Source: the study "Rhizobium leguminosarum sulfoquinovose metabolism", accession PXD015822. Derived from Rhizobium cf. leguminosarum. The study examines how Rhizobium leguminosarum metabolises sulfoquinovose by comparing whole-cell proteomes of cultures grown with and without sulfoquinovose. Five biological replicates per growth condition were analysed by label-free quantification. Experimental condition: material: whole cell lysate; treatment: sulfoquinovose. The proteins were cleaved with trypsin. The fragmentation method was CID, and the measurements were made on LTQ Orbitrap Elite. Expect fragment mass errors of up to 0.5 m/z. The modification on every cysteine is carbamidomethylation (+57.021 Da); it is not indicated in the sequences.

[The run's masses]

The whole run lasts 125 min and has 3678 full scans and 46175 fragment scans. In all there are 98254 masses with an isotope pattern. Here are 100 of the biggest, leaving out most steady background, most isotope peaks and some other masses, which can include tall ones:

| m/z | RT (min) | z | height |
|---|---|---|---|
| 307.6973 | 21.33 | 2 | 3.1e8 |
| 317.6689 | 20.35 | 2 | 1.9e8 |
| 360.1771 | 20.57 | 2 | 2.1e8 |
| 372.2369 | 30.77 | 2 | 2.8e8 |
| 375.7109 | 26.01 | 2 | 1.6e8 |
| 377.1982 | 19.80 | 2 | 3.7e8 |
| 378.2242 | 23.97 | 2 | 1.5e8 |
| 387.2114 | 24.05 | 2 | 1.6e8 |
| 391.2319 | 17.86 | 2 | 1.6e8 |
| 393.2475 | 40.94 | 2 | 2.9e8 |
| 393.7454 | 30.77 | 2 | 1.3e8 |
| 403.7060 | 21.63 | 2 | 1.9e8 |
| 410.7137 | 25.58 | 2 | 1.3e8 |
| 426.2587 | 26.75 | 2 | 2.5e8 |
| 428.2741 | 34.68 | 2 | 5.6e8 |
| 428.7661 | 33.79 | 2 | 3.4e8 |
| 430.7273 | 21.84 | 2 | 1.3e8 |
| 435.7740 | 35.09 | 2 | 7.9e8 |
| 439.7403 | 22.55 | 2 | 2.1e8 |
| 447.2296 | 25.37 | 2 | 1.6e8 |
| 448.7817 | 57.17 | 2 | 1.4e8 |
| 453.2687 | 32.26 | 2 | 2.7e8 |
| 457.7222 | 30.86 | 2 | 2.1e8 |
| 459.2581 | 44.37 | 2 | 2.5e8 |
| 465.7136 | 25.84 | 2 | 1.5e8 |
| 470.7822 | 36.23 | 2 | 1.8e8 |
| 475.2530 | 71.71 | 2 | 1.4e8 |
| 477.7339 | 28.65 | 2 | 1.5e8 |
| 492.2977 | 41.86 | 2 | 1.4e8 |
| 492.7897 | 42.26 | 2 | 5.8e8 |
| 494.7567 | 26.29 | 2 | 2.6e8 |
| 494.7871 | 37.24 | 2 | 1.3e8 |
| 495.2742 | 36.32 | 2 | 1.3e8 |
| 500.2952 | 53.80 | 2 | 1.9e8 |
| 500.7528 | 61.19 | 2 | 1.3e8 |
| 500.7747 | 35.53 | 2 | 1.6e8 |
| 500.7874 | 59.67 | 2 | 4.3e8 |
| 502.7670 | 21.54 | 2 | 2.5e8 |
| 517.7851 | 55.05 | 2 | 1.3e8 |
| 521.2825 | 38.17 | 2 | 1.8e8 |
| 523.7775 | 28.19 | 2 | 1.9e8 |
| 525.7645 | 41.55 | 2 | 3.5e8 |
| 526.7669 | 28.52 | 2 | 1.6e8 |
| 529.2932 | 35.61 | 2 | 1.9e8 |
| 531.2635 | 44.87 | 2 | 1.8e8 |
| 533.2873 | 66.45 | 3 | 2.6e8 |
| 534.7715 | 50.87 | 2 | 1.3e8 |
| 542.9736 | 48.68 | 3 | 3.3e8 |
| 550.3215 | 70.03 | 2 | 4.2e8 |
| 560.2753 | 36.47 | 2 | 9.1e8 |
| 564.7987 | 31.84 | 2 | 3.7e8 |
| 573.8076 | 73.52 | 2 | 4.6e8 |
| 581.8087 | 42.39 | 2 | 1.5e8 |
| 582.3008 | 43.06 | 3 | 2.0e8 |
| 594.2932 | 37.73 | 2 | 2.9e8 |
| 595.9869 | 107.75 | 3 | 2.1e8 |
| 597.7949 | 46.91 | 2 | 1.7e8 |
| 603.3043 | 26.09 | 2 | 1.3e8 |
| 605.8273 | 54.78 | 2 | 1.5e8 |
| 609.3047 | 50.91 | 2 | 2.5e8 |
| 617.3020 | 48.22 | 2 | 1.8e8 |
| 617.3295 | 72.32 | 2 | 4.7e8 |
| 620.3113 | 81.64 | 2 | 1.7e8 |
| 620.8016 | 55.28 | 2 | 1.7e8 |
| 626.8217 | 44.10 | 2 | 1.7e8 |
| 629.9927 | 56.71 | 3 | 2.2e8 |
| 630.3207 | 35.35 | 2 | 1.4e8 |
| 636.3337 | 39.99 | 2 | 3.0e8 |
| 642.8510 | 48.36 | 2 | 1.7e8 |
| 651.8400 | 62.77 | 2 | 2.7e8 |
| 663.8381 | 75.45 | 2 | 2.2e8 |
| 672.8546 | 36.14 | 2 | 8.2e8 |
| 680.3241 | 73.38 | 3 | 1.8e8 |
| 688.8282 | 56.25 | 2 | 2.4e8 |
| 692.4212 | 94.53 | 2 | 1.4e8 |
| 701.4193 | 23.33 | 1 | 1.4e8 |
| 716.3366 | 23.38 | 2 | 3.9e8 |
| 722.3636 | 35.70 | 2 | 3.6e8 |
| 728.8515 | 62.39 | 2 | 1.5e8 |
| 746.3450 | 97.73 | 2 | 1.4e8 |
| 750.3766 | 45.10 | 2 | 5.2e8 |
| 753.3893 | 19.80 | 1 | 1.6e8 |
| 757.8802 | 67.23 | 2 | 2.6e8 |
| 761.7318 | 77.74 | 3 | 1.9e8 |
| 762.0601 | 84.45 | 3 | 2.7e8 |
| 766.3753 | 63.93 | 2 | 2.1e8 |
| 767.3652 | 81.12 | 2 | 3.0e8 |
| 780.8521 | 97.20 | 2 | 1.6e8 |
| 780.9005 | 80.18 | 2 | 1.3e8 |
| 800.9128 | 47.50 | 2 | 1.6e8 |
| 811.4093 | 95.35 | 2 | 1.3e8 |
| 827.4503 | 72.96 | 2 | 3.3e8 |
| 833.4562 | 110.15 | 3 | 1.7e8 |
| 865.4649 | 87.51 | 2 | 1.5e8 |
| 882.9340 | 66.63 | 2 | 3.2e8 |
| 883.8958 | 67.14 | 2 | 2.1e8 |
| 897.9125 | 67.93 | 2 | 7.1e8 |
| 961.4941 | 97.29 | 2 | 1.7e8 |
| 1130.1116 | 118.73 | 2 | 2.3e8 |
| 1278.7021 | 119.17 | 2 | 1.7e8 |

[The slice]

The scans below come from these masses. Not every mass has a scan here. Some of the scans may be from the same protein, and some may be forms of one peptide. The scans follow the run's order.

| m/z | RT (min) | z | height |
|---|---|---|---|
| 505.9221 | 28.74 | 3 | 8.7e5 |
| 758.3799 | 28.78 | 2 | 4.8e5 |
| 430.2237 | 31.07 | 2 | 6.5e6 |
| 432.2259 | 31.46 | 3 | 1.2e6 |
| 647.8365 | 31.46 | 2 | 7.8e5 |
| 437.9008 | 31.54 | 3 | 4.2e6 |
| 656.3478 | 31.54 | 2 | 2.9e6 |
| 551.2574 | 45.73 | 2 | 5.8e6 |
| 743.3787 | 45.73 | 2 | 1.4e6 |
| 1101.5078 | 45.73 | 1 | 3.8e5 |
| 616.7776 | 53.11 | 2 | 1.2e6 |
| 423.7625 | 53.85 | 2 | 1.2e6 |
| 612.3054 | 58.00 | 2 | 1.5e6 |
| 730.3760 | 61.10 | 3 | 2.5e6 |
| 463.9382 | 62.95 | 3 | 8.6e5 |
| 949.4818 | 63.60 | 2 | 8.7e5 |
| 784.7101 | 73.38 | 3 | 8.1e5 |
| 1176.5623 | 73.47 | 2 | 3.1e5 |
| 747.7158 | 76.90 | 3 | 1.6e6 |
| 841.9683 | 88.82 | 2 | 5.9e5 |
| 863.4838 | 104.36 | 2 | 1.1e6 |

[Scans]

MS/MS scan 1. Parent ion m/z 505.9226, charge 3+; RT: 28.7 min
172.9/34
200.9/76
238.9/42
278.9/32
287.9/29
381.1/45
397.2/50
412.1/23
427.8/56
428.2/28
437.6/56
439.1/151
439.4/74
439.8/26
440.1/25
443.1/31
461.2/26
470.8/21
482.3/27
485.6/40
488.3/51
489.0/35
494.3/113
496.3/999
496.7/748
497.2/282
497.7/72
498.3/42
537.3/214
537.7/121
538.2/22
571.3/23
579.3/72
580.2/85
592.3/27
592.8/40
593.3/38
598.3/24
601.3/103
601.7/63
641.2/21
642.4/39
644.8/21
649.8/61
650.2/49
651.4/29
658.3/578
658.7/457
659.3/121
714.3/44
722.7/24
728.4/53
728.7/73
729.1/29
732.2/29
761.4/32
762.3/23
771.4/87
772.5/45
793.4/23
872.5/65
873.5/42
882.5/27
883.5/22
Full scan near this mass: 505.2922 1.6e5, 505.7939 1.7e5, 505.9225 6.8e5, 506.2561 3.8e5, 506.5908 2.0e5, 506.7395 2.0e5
First choice: AENQAGAIYHVASGK
Confidence: almost certain, 99%
Matched peaks: 496.3 (b5-H2O+), 658.3 (y13++), 537.3 (y11++), 601.3 (y12++), 580.2 (y6-H2O+), 642.4 (b7+), 761.4 (y7+), 443.1 (b4+), 461.2 (y5+), 598.3 (y6+), 571.3 (b6+)

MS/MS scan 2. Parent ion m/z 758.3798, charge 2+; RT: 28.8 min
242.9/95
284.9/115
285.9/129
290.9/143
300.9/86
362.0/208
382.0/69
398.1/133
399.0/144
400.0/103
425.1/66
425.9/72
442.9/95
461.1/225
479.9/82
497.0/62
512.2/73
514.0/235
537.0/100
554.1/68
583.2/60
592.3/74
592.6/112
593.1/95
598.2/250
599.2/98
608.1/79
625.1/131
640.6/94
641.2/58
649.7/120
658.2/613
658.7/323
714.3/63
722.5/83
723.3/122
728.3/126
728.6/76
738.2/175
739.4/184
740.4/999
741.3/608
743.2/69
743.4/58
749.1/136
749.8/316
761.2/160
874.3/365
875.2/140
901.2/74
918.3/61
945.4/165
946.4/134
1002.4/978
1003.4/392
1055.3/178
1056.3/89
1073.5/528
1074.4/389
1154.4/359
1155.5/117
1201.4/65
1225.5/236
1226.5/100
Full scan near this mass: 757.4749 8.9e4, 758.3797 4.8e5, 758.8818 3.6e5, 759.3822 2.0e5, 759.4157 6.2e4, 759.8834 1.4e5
Same neutral mass as scan 1, at another charge and at about the same time. Shared peaks include scan 1's b4+, y5+, y6+, y7+, y11++ and y13++.
First choice: AENQAGAIYHVASGK
Confidence: almost certain, 99%
Matched peaks: 1002.4 (y10+), 658.2 (y13++), 1073.5 (y11+), 1003.4 (y10+ isotope), 1074.4 (y11+ isotope), 874.3 (y8+), 1154.4 (b11+), 598.2 (y6+), 1225.5 (b12+), 514.0 (b5+), 461.1 (y5+), 362.0 (y4+), 1055.3 (b10+), 738.2 (b8-NH3+), 945.4 (y9+), 761.2 (y7+), 290.9 (y3+), 875.2 (y8+ isotope), 749.1 (precursor-H2O++), 625.1 (b7-NH3+), 1155.5 (b11+ isotope), 1226.5 (b12+ isotope), 537.0 (y11++), 599.2 (y6+ isotope), 442.9 (b4+), 1056.3 (b10+ isotope), 592.3 (y12-H2O++), 901.2 (b9-NH3+), 425.9 (b4-NH3+), 743.2 (y7-H2O+), 554.1 (b6-NH3+), 425.1 (b4-H2O+), 1201.4 (y12+), 497.0 (b5-NH3+), 918.3 (b9+)

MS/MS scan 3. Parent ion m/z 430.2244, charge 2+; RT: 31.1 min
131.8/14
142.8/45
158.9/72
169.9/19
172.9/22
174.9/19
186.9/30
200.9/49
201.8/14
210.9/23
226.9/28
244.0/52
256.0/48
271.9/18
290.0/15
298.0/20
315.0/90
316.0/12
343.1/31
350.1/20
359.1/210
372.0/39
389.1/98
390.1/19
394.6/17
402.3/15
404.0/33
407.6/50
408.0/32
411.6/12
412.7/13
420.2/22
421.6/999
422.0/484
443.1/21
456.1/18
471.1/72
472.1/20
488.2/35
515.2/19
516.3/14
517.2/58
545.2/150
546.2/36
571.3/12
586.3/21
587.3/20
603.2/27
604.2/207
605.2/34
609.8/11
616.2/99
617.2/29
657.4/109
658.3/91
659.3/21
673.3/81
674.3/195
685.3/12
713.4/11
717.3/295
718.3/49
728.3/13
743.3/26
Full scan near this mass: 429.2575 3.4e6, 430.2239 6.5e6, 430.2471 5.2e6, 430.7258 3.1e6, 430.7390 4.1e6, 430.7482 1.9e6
First choice: WGAGVVDR
Confidence: almost certain, 99%
Matched peaks: 422.0 (precursor-NH3++), 545.2 (y5+), 616.2 (y6+), 389.1 (y3+), 315.0 (b3+), 673.3 (y7+), 244.0 (b2+), 546.2 (y5+ isotope), 488.2 (y4+), 617.2 (y6+ isotope), 443.1 (a5+), 390.1 (y3+ isotope)

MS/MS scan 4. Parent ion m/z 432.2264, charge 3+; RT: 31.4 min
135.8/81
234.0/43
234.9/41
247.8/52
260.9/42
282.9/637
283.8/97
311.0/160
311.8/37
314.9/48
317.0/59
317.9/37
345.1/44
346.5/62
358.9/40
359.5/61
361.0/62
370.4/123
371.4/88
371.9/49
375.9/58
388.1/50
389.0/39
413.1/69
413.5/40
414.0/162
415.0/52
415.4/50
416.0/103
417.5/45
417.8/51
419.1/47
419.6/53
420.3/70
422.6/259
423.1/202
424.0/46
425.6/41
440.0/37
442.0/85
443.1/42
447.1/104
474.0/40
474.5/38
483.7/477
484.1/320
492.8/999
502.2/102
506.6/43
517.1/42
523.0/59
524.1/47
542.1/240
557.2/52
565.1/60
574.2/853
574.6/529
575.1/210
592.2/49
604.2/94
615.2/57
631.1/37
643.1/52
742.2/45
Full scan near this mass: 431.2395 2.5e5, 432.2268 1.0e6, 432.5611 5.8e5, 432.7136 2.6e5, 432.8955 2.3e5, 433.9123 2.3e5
First choice: FYELGDKPPTK
Confidence: almost certain, 99%
Matched peaks: 492.8 (y9++), 574.2 (y10++), 311.0 (b2+), 442.0 (y4+), 371.9 (y7++), 345.1 (y3+)

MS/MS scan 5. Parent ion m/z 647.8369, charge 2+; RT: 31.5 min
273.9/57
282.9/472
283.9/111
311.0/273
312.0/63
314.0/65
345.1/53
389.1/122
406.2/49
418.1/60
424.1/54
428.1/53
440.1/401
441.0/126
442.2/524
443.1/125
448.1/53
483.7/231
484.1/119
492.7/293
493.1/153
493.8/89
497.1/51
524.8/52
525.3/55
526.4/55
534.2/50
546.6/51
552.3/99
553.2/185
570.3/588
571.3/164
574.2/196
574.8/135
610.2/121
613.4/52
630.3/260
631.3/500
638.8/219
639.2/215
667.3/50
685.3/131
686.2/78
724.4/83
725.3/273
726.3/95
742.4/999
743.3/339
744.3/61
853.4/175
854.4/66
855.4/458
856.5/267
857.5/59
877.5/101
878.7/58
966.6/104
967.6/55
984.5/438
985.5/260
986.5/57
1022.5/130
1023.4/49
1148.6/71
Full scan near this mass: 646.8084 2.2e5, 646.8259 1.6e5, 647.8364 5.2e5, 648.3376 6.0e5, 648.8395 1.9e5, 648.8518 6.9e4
Same neutral mass as scan 4, in a different charge state and at about the same time. The peaks in common include scan 4's b2+, y3+, y4+, y9++ and y10++.
First choice: FYELGDKPPTK
Confidence: almost certain, 99%
Matched peaks: 742.4 (y7+), 570.3 (y5+), 442.2 (y4+), 855.4 (y8+), 984.5 (y9+), 440.1 (b3+), 743.3 (y7+ isotope), 492.7 (y9++), 311.0 (b2+), 725.3 (b6+ or y7-NH3+), 856.5 (y8+ isotope), 985.5 (y9+ isotope), 483.7 (y9-H2O++), 638.8 (precursor-H2O++), 574.2 (y10++), 553.2 (b4+), 853.4 (b7+), 571.3 (y5+ isotope), 685.3 (y6+), 441.0 (b3+ isotope), 443.1 (y4+ isotope), 610.2 (b5+), 552.3 (y5-H2O+), 724.4 (y7-H2O+), 1148.6 (b10+), 854.4 (b7+ isotope), 525.3 (a4+), 424.1 (y4-H2O+), 428.1 (y8++), 345.1 (y3+), 667.3 (y6-H2O+)

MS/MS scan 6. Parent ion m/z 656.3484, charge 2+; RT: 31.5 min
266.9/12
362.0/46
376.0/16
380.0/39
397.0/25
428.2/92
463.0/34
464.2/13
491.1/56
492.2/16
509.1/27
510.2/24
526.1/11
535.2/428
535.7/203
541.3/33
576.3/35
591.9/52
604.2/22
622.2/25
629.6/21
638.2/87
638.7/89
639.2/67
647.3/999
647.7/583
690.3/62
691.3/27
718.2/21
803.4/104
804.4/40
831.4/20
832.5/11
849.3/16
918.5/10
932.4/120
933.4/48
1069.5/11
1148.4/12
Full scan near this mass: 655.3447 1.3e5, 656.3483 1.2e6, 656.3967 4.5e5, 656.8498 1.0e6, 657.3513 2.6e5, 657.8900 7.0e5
First choice: ELHELNLSTGAK
Confidence: almost certain, 99%
Matched peaks: 647.3 (precursor-H2O++), 535.2 (y10++), 932.4 (y9+), 803.4 (y8+), 690.3 (y7+), 491.1 (b4-H2O+), 591.9 (y11++), 933.4 (y9+ isotope), 362.0 (b3-H2O+), 804.4 (y8+ isotope), 380.0 (b3+), 576.3 (y6+), 463.0 (y5+), 509.1 (b4+), 691.3 (y7+ isotope), 622.2 (b5+), 604.2 (b5-H2O+), 718.2 (b6-H2O+), 831.4 (b7-H2O+), 492.2 (b4-H2O+ isotope), 849.3 (b7+), 464.2 (y5+ isotope), 832.5 (b7-H2O+ isotope)

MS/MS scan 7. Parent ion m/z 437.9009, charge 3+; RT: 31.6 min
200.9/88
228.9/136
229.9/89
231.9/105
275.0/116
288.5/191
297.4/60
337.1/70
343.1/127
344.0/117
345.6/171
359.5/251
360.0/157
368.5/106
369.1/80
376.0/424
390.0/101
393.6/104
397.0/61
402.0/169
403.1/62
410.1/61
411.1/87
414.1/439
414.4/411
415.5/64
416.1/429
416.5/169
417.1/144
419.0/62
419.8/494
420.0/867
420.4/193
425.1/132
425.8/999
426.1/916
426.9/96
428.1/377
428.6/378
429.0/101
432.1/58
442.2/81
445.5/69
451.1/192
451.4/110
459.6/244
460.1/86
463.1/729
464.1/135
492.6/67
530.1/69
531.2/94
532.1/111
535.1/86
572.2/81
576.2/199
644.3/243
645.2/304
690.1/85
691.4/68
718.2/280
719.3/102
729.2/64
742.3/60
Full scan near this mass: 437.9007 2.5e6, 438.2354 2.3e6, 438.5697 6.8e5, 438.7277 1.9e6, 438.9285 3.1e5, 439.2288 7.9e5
The same neutral mass as scan 6, at another charge and at about the same time. Shared peaks include that scan's y5+, y6+, y7+ and y10++.
First choice: ELHELNLSTGAK
Confidence: almost certain, 98%
Matched peaks: 463.1 (y5+), 376.0 (y4+), 576.2 (y6+), 288.5 (y6++), 345.6 (y7++), 464.1 (y5+ isotope), 425.1 (b7++), 275.0 (y3+), 368.5 (b6++), 535.1 (y10++), 690.1 (y7+), 432.1 (precursor-H2O+++)

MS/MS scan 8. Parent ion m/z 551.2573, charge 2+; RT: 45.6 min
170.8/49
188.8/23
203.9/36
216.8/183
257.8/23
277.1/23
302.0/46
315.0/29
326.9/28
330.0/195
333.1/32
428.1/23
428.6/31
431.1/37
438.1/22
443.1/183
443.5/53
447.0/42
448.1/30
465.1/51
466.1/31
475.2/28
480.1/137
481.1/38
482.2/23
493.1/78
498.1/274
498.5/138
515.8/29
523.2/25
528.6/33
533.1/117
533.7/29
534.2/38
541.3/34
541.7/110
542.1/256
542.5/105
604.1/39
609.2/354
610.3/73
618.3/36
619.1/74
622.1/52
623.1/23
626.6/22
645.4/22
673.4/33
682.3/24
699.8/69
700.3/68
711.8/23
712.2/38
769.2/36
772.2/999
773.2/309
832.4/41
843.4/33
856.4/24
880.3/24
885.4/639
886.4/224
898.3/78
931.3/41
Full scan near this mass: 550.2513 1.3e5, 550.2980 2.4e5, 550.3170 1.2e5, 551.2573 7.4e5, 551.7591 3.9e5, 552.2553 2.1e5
First choice: TDIYEFEGK
Confidence: almost certain, 99%
Matched peaks: 772.2 (y6+), 885.4 (y7+), 609.2 (y5+), 773.2 (y6+ isotope), 542.1 (precursor-H2O++), 886.4 (y7+ isotope), 330.0 (b3+), 443.1 (y7++), 216.8 (b2+), 480.1 (y4+), 898.3 (b7+), 493.1 (b4+), 610.3 (y5+ isotope), 622.1 (b5+), 465.1 (a4+), 302.0 (a3+), 604.1 (b5-H2O+), 481.1 (y4+ isotope), 203.9 (y2+), 769.2 (b6+), 333.1 (y3+), 315.0 (y3-H2O+), 475.2 (b4-H2O+), 880.3 (b7-H2O+), 623.1 (b5+ isotope)

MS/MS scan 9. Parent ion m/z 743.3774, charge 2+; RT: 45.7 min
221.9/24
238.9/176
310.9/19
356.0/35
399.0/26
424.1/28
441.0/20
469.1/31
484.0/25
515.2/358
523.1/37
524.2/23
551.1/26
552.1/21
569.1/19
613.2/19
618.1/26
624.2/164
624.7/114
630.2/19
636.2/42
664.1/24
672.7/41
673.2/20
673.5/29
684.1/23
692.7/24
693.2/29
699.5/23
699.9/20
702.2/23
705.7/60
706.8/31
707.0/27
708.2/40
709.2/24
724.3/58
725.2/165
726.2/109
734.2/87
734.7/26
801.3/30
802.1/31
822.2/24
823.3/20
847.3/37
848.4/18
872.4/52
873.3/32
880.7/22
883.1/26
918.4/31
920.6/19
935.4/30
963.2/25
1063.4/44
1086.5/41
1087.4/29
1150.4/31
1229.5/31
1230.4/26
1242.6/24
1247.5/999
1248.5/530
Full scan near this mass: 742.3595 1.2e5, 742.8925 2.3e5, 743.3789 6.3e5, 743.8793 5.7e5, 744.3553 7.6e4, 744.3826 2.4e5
First choice: THPSGALWIGTMSK
Confidence: almost certain, 99%
Matched peaks: 1247.5 (y12+), 1248.5 (y12+ isotope), 238.9 (b2+), 624.2 (y12++), 734.2 (precursor-H2O++), 1063.4 (y10+), 636.2 (y6+), 1150.4 (y11+), 1229.5 (y12-H2O+), 918.4 (y8-NH3+), 551.1 (b6+), 692.7 (y13++), 664.1 (b7+)

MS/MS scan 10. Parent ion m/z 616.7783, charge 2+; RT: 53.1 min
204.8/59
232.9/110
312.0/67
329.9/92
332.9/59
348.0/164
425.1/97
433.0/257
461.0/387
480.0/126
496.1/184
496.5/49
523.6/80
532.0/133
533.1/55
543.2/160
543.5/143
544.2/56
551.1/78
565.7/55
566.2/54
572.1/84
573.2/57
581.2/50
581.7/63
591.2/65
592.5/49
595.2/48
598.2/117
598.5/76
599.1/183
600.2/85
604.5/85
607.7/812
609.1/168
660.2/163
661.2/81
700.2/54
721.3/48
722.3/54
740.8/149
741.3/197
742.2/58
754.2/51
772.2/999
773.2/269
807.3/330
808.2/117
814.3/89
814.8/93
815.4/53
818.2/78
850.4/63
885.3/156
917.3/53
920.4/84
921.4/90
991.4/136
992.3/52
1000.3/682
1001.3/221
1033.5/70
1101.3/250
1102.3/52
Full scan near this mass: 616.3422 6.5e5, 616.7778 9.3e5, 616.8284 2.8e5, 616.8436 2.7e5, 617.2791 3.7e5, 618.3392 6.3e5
Relative to scan 8, this peptide measures about 131.04 Da heavier. The peaks in common include that scan's y3+, y4+, y5+, y6+ and y7+. Moved by the same mass: that scan's b2+ to 348.0 (b3+ here), b3+ to 461.0 (b4+ here).
First choice: MTDIYEFEGK
Confidence: almost certain, 99%
Matched peaks: 772.2 (y6+), 607.7 (precursor-H2O++), 1000.3 (y8+), 461.0 (b4+), 773.2 (y6+ isotope), 433.0 (a4+), 1101.3 (y9+), 1001.3 (y8+ isotope), 609.1 (y5+), 348.0 (b3+), 885.3 (y7+), 480.0 (y4+), 232.9 (b2+), 329.9 (b3-H2O+), 551.1 (y9++), 591.2 (y5-H2O+), 332.9 (y3+), 1102.3 (y9+ isotope), 754.2 (y6-H2O+)

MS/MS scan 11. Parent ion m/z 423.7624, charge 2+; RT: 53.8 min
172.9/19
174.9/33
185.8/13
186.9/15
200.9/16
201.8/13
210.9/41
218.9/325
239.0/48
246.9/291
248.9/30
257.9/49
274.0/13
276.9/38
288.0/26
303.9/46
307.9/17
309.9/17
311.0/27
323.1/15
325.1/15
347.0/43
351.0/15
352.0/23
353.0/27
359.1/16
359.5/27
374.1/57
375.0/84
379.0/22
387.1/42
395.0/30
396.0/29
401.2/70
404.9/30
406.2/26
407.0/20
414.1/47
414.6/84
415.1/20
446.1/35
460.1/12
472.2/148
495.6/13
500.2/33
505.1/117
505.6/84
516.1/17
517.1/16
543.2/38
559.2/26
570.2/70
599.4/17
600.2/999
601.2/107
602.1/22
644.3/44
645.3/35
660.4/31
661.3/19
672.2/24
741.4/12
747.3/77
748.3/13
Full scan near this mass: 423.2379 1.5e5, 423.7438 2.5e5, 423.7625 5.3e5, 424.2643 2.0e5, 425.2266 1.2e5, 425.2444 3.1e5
First choice: VFGAAILR
Confidence: almost certain, 99%
Matched peaks: 600.2 (y6+), 218.9 (a2+), 246.9 (b2+), 472.2 (y4+), 601.2 (y6+ isotope), 414.6 (precursor-H2O++), 375.0 (b4+), 747.3 (y7+), 401.2 (y3+), 374.1 (y7++), 303.9 (b3+), 644.3 (a7+), 347.0 (a4+), 543.2 (y5+), 446.1 (b5+), 174.9 (y1+), 559.2 (b6+), 288.0 (y2+), 672.2 (b7+), 748.3 (y7+ isotope)

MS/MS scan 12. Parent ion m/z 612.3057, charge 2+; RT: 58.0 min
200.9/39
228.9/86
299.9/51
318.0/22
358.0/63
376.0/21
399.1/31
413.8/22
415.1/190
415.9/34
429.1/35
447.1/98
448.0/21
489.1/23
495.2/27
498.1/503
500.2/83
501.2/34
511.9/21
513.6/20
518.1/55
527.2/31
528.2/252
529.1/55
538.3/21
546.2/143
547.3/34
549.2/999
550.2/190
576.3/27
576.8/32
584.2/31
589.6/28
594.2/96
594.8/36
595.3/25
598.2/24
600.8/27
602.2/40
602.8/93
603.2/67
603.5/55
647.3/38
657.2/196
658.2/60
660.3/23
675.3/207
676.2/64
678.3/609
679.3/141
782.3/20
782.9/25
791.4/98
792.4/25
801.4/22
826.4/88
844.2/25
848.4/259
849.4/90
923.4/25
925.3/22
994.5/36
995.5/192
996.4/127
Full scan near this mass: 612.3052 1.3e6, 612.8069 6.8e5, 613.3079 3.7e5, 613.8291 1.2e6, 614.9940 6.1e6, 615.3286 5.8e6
First choice: EVFGLEPGGYR
Confidence: almost certain, 99%
Matched peaks: 549.2 (y5+), 678.3 (y6+), 498.1 (y9++), 848.4 (y8+), 528.2 (b5-H2O+), 675.3 (b6+), 657.2 (b6-H2O+), 995.5 (y9+), 550.2 (y5+ isotope), 415.1 (b4-H2O+), 546.2 (b5+), 679.3 (y6+ isotope), 996.4 (y9+ isotope), 791.4 (y7+), 849.4 (y8+ isotope), 228.9 (b2+), 676.2 (b6+ isotope), 358.0 (b3-H2O+), 658.2 (b6-H2O+ isotope), 529.1 (b5-H2O+ isotope), 647.3 (a6+), 415.9 (b4-H2O+ isotope), 547.3 (b5+ isotope), 792.4 (y7+ isotope), 660.3 (y6-H2O+), 801.4 (a8+), 376.0 (b3+)

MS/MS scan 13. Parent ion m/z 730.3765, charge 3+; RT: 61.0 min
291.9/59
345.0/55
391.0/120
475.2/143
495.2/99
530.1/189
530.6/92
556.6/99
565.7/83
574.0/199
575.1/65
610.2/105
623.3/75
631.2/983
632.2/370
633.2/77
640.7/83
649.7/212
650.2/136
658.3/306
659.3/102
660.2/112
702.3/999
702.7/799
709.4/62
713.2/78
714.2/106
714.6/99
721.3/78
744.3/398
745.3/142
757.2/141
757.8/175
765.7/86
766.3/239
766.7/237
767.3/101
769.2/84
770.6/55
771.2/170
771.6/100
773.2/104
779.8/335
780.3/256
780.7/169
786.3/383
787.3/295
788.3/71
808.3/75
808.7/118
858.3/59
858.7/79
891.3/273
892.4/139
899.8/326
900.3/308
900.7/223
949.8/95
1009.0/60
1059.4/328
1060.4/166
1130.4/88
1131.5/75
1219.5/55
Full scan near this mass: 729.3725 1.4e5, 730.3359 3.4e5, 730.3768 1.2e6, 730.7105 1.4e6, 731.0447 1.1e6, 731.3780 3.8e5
First choice: YKVPAVQPSCPAFIGVNADR
Confidence: almost certain, 99%
Matched peaks: 702.3 (y13++), 631.2 (y6+), 744.3 (y7+), 786.3 (b7+), 632.2 (y6+ isotope), 779.8 (b14++), 1059.4 (y10+), 899.8 (y17++), 658.3 (b6+), 891.3 (y8+), 766.3 (y14++), 649.7 (b12++), 574.0 (y5+), 530.1 (y10++), 1060.4 (y10+ isotope), 475.2 (y4+), 745.3 (y7+ isotope), 757.2 (y14-H2O++), 892.4 (y8+ isotope), 391.0 (b3+), 808.7 (b15++), 714.2 (b13-H2O++), 610.2 (y11++), 659.3 (b6+ isotope), 1130.4 (b10+), 769.2 (b7-NH3+), 640.7 (b12-H2O++), 565.7 (b10++), 1131.5 (b10+ isotope), 575.1 (y5+ isotope), 291.9 (b2+), 1219.5 (y11+)

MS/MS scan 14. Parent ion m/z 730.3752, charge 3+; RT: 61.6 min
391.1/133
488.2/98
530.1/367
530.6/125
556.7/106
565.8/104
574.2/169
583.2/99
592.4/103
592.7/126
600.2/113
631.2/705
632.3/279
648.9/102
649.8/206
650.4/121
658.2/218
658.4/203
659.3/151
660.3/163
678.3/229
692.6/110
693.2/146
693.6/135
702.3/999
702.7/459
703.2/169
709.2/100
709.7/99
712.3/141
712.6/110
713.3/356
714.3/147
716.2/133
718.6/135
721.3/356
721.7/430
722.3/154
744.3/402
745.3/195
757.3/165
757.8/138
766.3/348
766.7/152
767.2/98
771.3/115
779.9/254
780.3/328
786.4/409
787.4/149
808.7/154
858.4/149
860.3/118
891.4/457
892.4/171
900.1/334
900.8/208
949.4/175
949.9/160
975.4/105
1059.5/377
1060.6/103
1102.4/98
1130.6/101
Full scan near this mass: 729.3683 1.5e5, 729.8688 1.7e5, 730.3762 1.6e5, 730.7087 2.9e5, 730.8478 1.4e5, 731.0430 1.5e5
The same precursor as scan 13. Recurring here: scan 13's y6+, y7+, y8+, y10+, y10++, y13++, y14++ and y17++.
First choice: YKVPAVQPSCPAFIGVNADR
Confidence: almost certain, 99%
Matched peaks: 702.3 (y13++), 631.2 (y6+), 891.4 (y8+), 786.4 (b7+), 744.3 (y7+), 1059.5 (y10+), 530.1 (y10++), 766.3 (y14++), 900.1 (y17++), 780.3 (b14++), 632.3 (y6+ isotope), 649.8 (b12++), 745.3 (y7+ isotope), 949.4 (y18++), 892.4 (y8+ isotope), 574.2 (y5+), 787.4 (b7+ isotope), 858.4 (b16++), 391.1 (b3+), 565.8 (b10++), 1060.6 (y10+ isotope), 1130.6 (b10+), 488.2 (b4+)

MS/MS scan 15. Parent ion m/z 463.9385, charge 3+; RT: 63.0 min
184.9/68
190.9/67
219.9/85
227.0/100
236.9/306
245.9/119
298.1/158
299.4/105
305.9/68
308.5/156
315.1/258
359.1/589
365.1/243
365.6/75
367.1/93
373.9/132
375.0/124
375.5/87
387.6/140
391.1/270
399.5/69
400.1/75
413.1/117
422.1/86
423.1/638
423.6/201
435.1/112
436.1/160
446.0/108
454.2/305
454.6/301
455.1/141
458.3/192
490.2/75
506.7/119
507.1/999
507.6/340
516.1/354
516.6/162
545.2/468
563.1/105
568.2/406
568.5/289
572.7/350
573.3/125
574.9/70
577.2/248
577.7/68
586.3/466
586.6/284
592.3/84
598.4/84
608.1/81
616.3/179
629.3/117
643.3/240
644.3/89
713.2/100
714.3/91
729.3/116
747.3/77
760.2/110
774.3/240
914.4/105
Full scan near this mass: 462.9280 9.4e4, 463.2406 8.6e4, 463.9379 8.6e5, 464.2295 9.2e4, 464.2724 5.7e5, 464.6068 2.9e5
First choice: VHPLPVMASVLAR
Confidence: almost certain, 99%
Matched peaks: 423.1 (b8++), 359.1 (y3+), 545.2 (y5+), 516.1 (b10++), 572.7 (b11++), 236.9 (b2+), 577.2 (y11++), 643.3 (b6+), 774.3 (b7+), 458.3 (y4+), 616.3 (y6+), 308.5 (y6++), 387.6 (b7++), 245.9 (y2+), 644.3 (b6+ isotope), 608.1 (b12++), 747.3 (y7+), 305.9 (a3+)

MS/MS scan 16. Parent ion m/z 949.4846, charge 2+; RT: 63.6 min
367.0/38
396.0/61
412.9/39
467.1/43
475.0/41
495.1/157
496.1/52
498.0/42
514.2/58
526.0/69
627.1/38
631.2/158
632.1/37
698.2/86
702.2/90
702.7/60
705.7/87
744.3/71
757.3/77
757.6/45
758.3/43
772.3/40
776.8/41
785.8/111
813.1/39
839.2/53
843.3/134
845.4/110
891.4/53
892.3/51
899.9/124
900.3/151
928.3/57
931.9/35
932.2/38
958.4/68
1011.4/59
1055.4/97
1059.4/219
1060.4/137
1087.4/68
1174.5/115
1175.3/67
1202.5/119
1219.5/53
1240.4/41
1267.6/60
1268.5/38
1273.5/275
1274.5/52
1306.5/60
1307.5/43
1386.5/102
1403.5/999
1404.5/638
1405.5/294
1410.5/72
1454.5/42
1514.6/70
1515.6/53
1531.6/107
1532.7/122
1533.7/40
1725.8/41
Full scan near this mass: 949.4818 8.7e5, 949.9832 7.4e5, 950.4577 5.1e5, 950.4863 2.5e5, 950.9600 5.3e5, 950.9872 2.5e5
Compared with scan 14, the neutral mass is about 291.15 Da lighter. The peaks in common include scan 14's y6+, y7+, y8+, y10+, y13++ and y17++. Shifted by that mass: scan 14's b7+ to 495.1 (b5+ here), b10+ to 839.2 (b8+ here).
First choice: VPAVQPSCPAFIGVNADR
Confidence: almost certain, 99%
Matched peaks: 1403.5 (y13+), 1404.5 (y13+ isotope), 1059.4 (y10+), 631.2 (y6+), 495.1 (b5+), 900.3 (y17++), 1060.4 (y10+ isotope), 1532.7 (y14+ isotope), 1202.5 (y11-NH3+), 1531.6 (y14+), 1386.5 (y13-NH3+), 702.2 (y13++), 757.3 (y14-H2O++), 744.3 (y7+), 1514.6 (y14-NH3+), 1267.6 (b12+), 1515.6 (y14-NH3+ isotope), 891.4 (y8+), 839.2 (b8+), 1219.5 (y11+), 496.1 (b5+ isotope), 467.1 (a5+), 475.0 (y4+), 1268.5 (b12+ isotope), 367.0 (b4+), 632.1 (y6+ isotope)

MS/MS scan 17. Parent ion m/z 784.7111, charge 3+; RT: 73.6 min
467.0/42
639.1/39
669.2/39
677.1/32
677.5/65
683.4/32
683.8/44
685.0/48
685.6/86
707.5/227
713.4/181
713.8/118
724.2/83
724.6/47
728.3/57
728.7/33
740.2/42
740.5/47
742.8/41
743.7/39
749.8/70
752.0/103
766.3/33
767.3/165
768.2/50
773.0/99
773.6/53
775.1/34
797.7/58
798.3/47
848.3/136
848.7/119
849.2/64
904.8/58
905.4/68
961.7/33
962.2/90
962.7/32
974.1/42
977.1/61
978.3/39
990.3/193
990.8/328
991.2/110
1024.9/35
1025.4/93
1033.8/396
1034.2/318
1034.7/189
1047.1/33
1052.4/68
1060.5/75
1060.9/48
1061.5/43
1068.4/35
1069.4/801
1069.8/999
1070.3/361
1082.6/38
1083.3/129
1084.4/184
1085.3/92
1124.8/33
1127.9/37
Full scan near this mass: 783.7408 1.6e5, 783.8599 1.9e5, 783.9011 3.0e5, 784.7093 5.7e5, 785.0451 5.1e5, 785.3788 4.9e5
First choice: DVASGNLTFYAALENDRPENR
Confidence: highly likely, 90%
Matched peaks: 1069.8 (y19++), 1033.8 (y18++), 990.8 (y17++), 713.4 (y19+++), 848.3 (y14++), 962.2 (y16++), 724.2 (y12++), 905.4 (b9+), 1068.4 (b10+)

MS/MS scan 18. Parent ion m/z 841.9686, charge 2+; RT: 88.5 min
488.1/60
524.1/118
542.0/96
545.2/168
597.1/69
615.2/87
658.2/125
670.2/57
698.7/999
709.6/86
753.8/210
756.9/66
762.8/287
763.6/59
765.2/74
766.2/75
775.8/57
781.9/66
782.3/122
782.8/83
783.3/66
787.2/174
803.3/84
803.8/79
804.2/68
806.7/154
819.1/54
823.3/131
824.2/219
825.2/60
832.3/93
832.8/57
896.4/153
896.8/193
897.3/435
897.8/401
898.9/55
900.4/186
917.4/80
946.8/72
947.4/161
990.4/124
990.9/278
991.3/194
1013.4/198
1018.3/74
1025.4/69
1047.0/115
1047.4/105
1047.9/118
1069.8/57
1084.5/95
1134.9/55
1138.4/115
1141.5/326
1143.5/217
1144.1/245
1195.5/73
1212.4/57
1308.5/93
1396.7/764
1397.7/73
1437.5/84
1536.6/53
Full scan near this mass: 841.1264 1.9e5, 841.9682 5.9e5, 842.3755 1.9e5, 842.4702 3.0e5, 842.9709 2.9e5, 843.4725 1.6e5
First choice: SAQPSAGALLELGIEVK
Confidence: almost certain, 99%
Matched peaks: 698.7 (y14++), 1396.7 (y14+), 1141.5 (y11+), 762.8 (y15++), 753.8 (y15-H2O++), 1013.4 (y9+), 900.4 (y8+), 787.2 (y7+), 545.2 (y5+), 896.4 (b10+), 658.2 (y6+), 524.1 (b6-H2O+), 1138.4 (b12+), 542.0 (b6+), 1084.5 (y10+), 1308.5 (b14+), 1437.5 (b15+), 766.2 (b9-NH3+), 765.2 (b9-H2O+), 1397.7 (y14+ isotope), 1025.4 (b11+), 783.3 (b9+), 488.1 (y4+), 670.2 (b8+), 832.8 (precursor-H2O++), 1536.6 (b16+)

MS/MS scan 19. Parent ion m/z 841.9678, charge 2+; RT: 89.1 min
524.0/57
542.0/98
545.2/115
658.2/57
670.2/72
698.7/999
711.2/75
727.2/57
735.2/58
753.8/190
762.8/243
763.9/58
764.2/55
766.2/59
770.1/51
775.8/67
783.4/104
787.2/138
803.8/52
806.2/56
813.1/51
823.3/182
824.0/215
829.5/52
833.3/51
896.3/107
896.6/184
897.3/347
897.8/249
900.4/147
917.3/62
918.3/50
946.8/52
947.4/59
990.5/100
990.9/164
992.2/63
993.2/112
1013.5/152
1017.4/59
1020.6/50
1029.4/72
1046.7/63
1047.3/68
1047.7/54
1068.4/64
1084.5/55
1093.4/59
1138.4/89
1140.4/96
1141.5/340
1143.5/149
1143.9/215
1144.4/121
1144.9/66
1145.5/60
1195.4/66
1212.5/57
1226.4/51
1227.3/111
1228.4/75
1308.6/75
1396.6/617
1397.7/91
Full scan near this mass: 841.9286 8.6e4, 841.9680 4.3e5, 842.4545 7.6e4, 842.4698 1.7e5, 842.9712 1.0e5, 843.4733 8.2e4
Same precursor as scan 18. Shared peaks include scan 18's y7+, y8+, y9+, y10+, y11+, y14+, y14++ and y15++.
First choice: SAQPSAGALLELGIEVK
Confidence: almost certain, 99%
Matched peaks: 698.7 (y14++), 1396.6 (y14+), 1141.5 (y11+), 762.8 (y15++), 753.8 (y15-H2O++), 1013.5 (y9+), 900.4 (y8+), 787.2 (y7+), 545.2 (y5+), 896.3 (b10+), 783.4 (b9+), 542.0 (b6+), 1397.7 (y14+ isotope), 1138.4 (b12+), 1308.6 (b14+), 670.2 (b8+), 766.2 (b9-NH3+), 524.0 (b6-H2O+), 658.2 (y6+), 1212.5 (y12+), 1084.5 (y10+)

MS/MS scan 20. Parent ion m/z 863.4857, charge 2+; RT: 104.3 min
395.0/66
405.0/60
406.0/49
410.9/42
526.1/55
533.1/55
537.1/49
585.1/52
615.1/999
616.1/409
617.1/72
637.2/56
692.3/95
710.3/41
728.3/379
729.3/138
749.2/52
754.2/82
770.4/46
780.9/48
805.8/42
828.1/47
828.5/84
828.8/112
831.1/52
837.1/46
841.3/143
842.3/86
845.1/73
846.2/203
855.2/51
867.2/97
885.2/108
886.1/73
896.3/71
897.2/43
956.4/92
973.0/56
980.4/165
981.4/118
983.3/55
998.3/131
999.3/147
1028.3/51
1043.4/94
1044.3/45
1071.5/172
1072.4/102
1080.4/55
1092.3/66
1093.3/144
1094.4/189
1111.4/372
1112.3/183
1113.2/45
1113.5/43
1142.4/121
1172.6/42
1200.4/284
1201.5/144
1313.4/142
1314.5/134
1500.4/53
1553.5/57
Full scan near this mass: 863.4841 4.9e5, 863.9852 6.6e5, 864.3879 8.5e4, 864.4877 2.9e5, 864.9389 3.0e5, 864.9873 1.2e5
First choice: LLSVIEDDILPLTER
Confidence: almost certain, 99%
Matched peaks: 615.1 (y5+), 616.1 (y5+ isotope), 728.3 (y6+), 1111.4 (b10+), 1200.4 (y10+), 1112.3 (b10+ isotope), 1071.5 (y9+), 980.4 (b9-H2O+), 1201.5 (y10+ isotope), 1093.3 (b10-H2O+), 841.3 (y7+), 1313.4 (y11+), 729.3 (y6+ isotope), 1314.5 (y11+ isotope), 998.3 (b9+), 981.4 (b9-H2O+ isotope), 885.2 (b8+), 1072.4 (y9+ isotope), 867.2 (b8-H2O+), 956.4 (y8+), 842.3 (y7+ isotope), 886.1 (b8+ isotope), 395.0 (b4-H2O+), 405.0 (y3+), 637.2 (b6-H2O+), 526.1 (b5+), 710.3 (y6-H2O+)

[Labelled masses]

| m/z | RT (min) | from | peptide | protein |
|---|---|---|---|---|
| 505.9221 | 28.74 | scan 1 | AENQAGAIYHVASGK | SMP-30/Gluconolaconase/LRE-like region family protein (A0A2Z4YKA1) |
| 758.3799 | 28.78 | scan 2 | AENQAGAIYHVASGK | SMP-30/Gluconolaconase/LRE-like region family protein (A0A2Z4YKA1) |
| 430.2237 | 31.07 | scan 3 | WGAGVVDR | SMP-30/Gluconolaconase/LRE-like region family protein (A0A2Z4YKA1) |
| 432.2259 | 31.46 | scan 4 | FYELGDKPPTK | Nucleoside deaminase (A0A7Y2R406) |
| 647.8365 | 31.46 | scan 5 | FYELGDKPPTK | Nucleoside deaminase (A0A7Y2R406) |
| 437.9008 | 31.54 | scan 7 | ELHELNLSTGAK | SMP-30/Gluconolaconase/LRE-like region family protein (A0A2Z4YKA1) |
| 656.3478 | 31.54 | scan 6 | ELHELNLSTGAK | SMP-30/Gluconolaconase/LRE-like region family protein (A0A2Z4YKA1) |
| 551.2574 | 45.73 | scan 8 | TDIYEFEGK | SMP-30/Gluconolaconase/LRE-like region family protein (A0A2Z4YKA1) |
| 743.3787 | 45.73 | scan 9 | THPSGALWIGTMSK | SMP-30/Gluconolaconase/LRE-like region family protein (A0A2Z4YKA1) |
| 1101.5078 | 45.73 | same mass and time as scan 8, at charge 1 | TDIYEFEGK | SMP-30/Gluconolaconase/LRE-like region family protein (A0A2Z4YKA1) |
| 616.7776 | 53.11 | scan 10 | MTDIYEFEGK | SMP-30/Gluconolaconase/LRE-like region family protein (A0A2Z4YKA1) |
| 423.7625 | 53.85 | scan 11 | VFGAAILR | Nucleoside deaminase (A0A7Y2R406) |
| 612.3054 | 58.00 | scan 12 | EVFGLEPGGYR | Nucleoside deaminase (A0A7Y2R406) |
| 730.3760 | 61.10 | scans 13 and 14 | YKVPAVQPSCPAFIGVNADR | SMP-30/Gluconolaconase/LRE-like region family protein (A0A2Z4YKA1) |
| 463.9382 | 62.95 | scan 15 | VHPLPVMASVLAR | SMP-30/Gluconolaconase/LRE-like region family protein (A0A2Z4YKA1) |
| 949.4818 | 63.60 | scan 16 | VPAVQPSCPAFIGVNADR | SMP-30/Gluconolaconase/LRE-like region family protein (A0A2Z4YKA1) |
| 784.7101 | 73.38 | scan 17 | DVASGNLTFYAALENDRPENR | SMP-30/Gluconolaconase/LRE-like region family protein (A0A2Z4YKA1) |
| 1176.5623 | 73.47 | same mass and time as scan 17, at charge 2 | DVASGNLTFYAALENDRPENR | SMP-30/Gluconolaconase/LRE-like region family protein (A0A2Z4YKA1) |
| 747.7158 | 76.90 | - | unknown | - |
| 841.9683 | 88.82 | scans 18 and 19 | SAQPSAGALLELGIEVK | SMP-30/Gluconolaconase/LRE-like region family protein (A0A2Z4YKA1) |
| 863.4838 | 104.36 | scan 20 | LLSVIEDDILPLTER | Nucleoside deaminase (A0A7Y2R406) |

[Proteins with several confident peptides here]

- Scans 1, 2, 3, 6, 7, 8, 9, 10, 13, 14, 15, 16, 17, 18 and 19: 11 peptides of SMP-30/Gluconolaconase/LRE-like region family protein (DLJ82_3894, A0A2Z4YKA1, Rhizobium leguminosarum). These scans cover residues 1-10, 41-52, 54-66, 84-104, 110-123, 125-139, 217-224, 235-254 and 270-286 of its 295 residues.
- Scans 4, 5, 11, 12 and 20: 4 peptides of Nucleoside deaminase (HLI17_11670, A0A7Y2R406, Rhizobium laguerreae). These scans cover residues 10-24, 32-39, 69-79 and 129-139 of its 195 residues.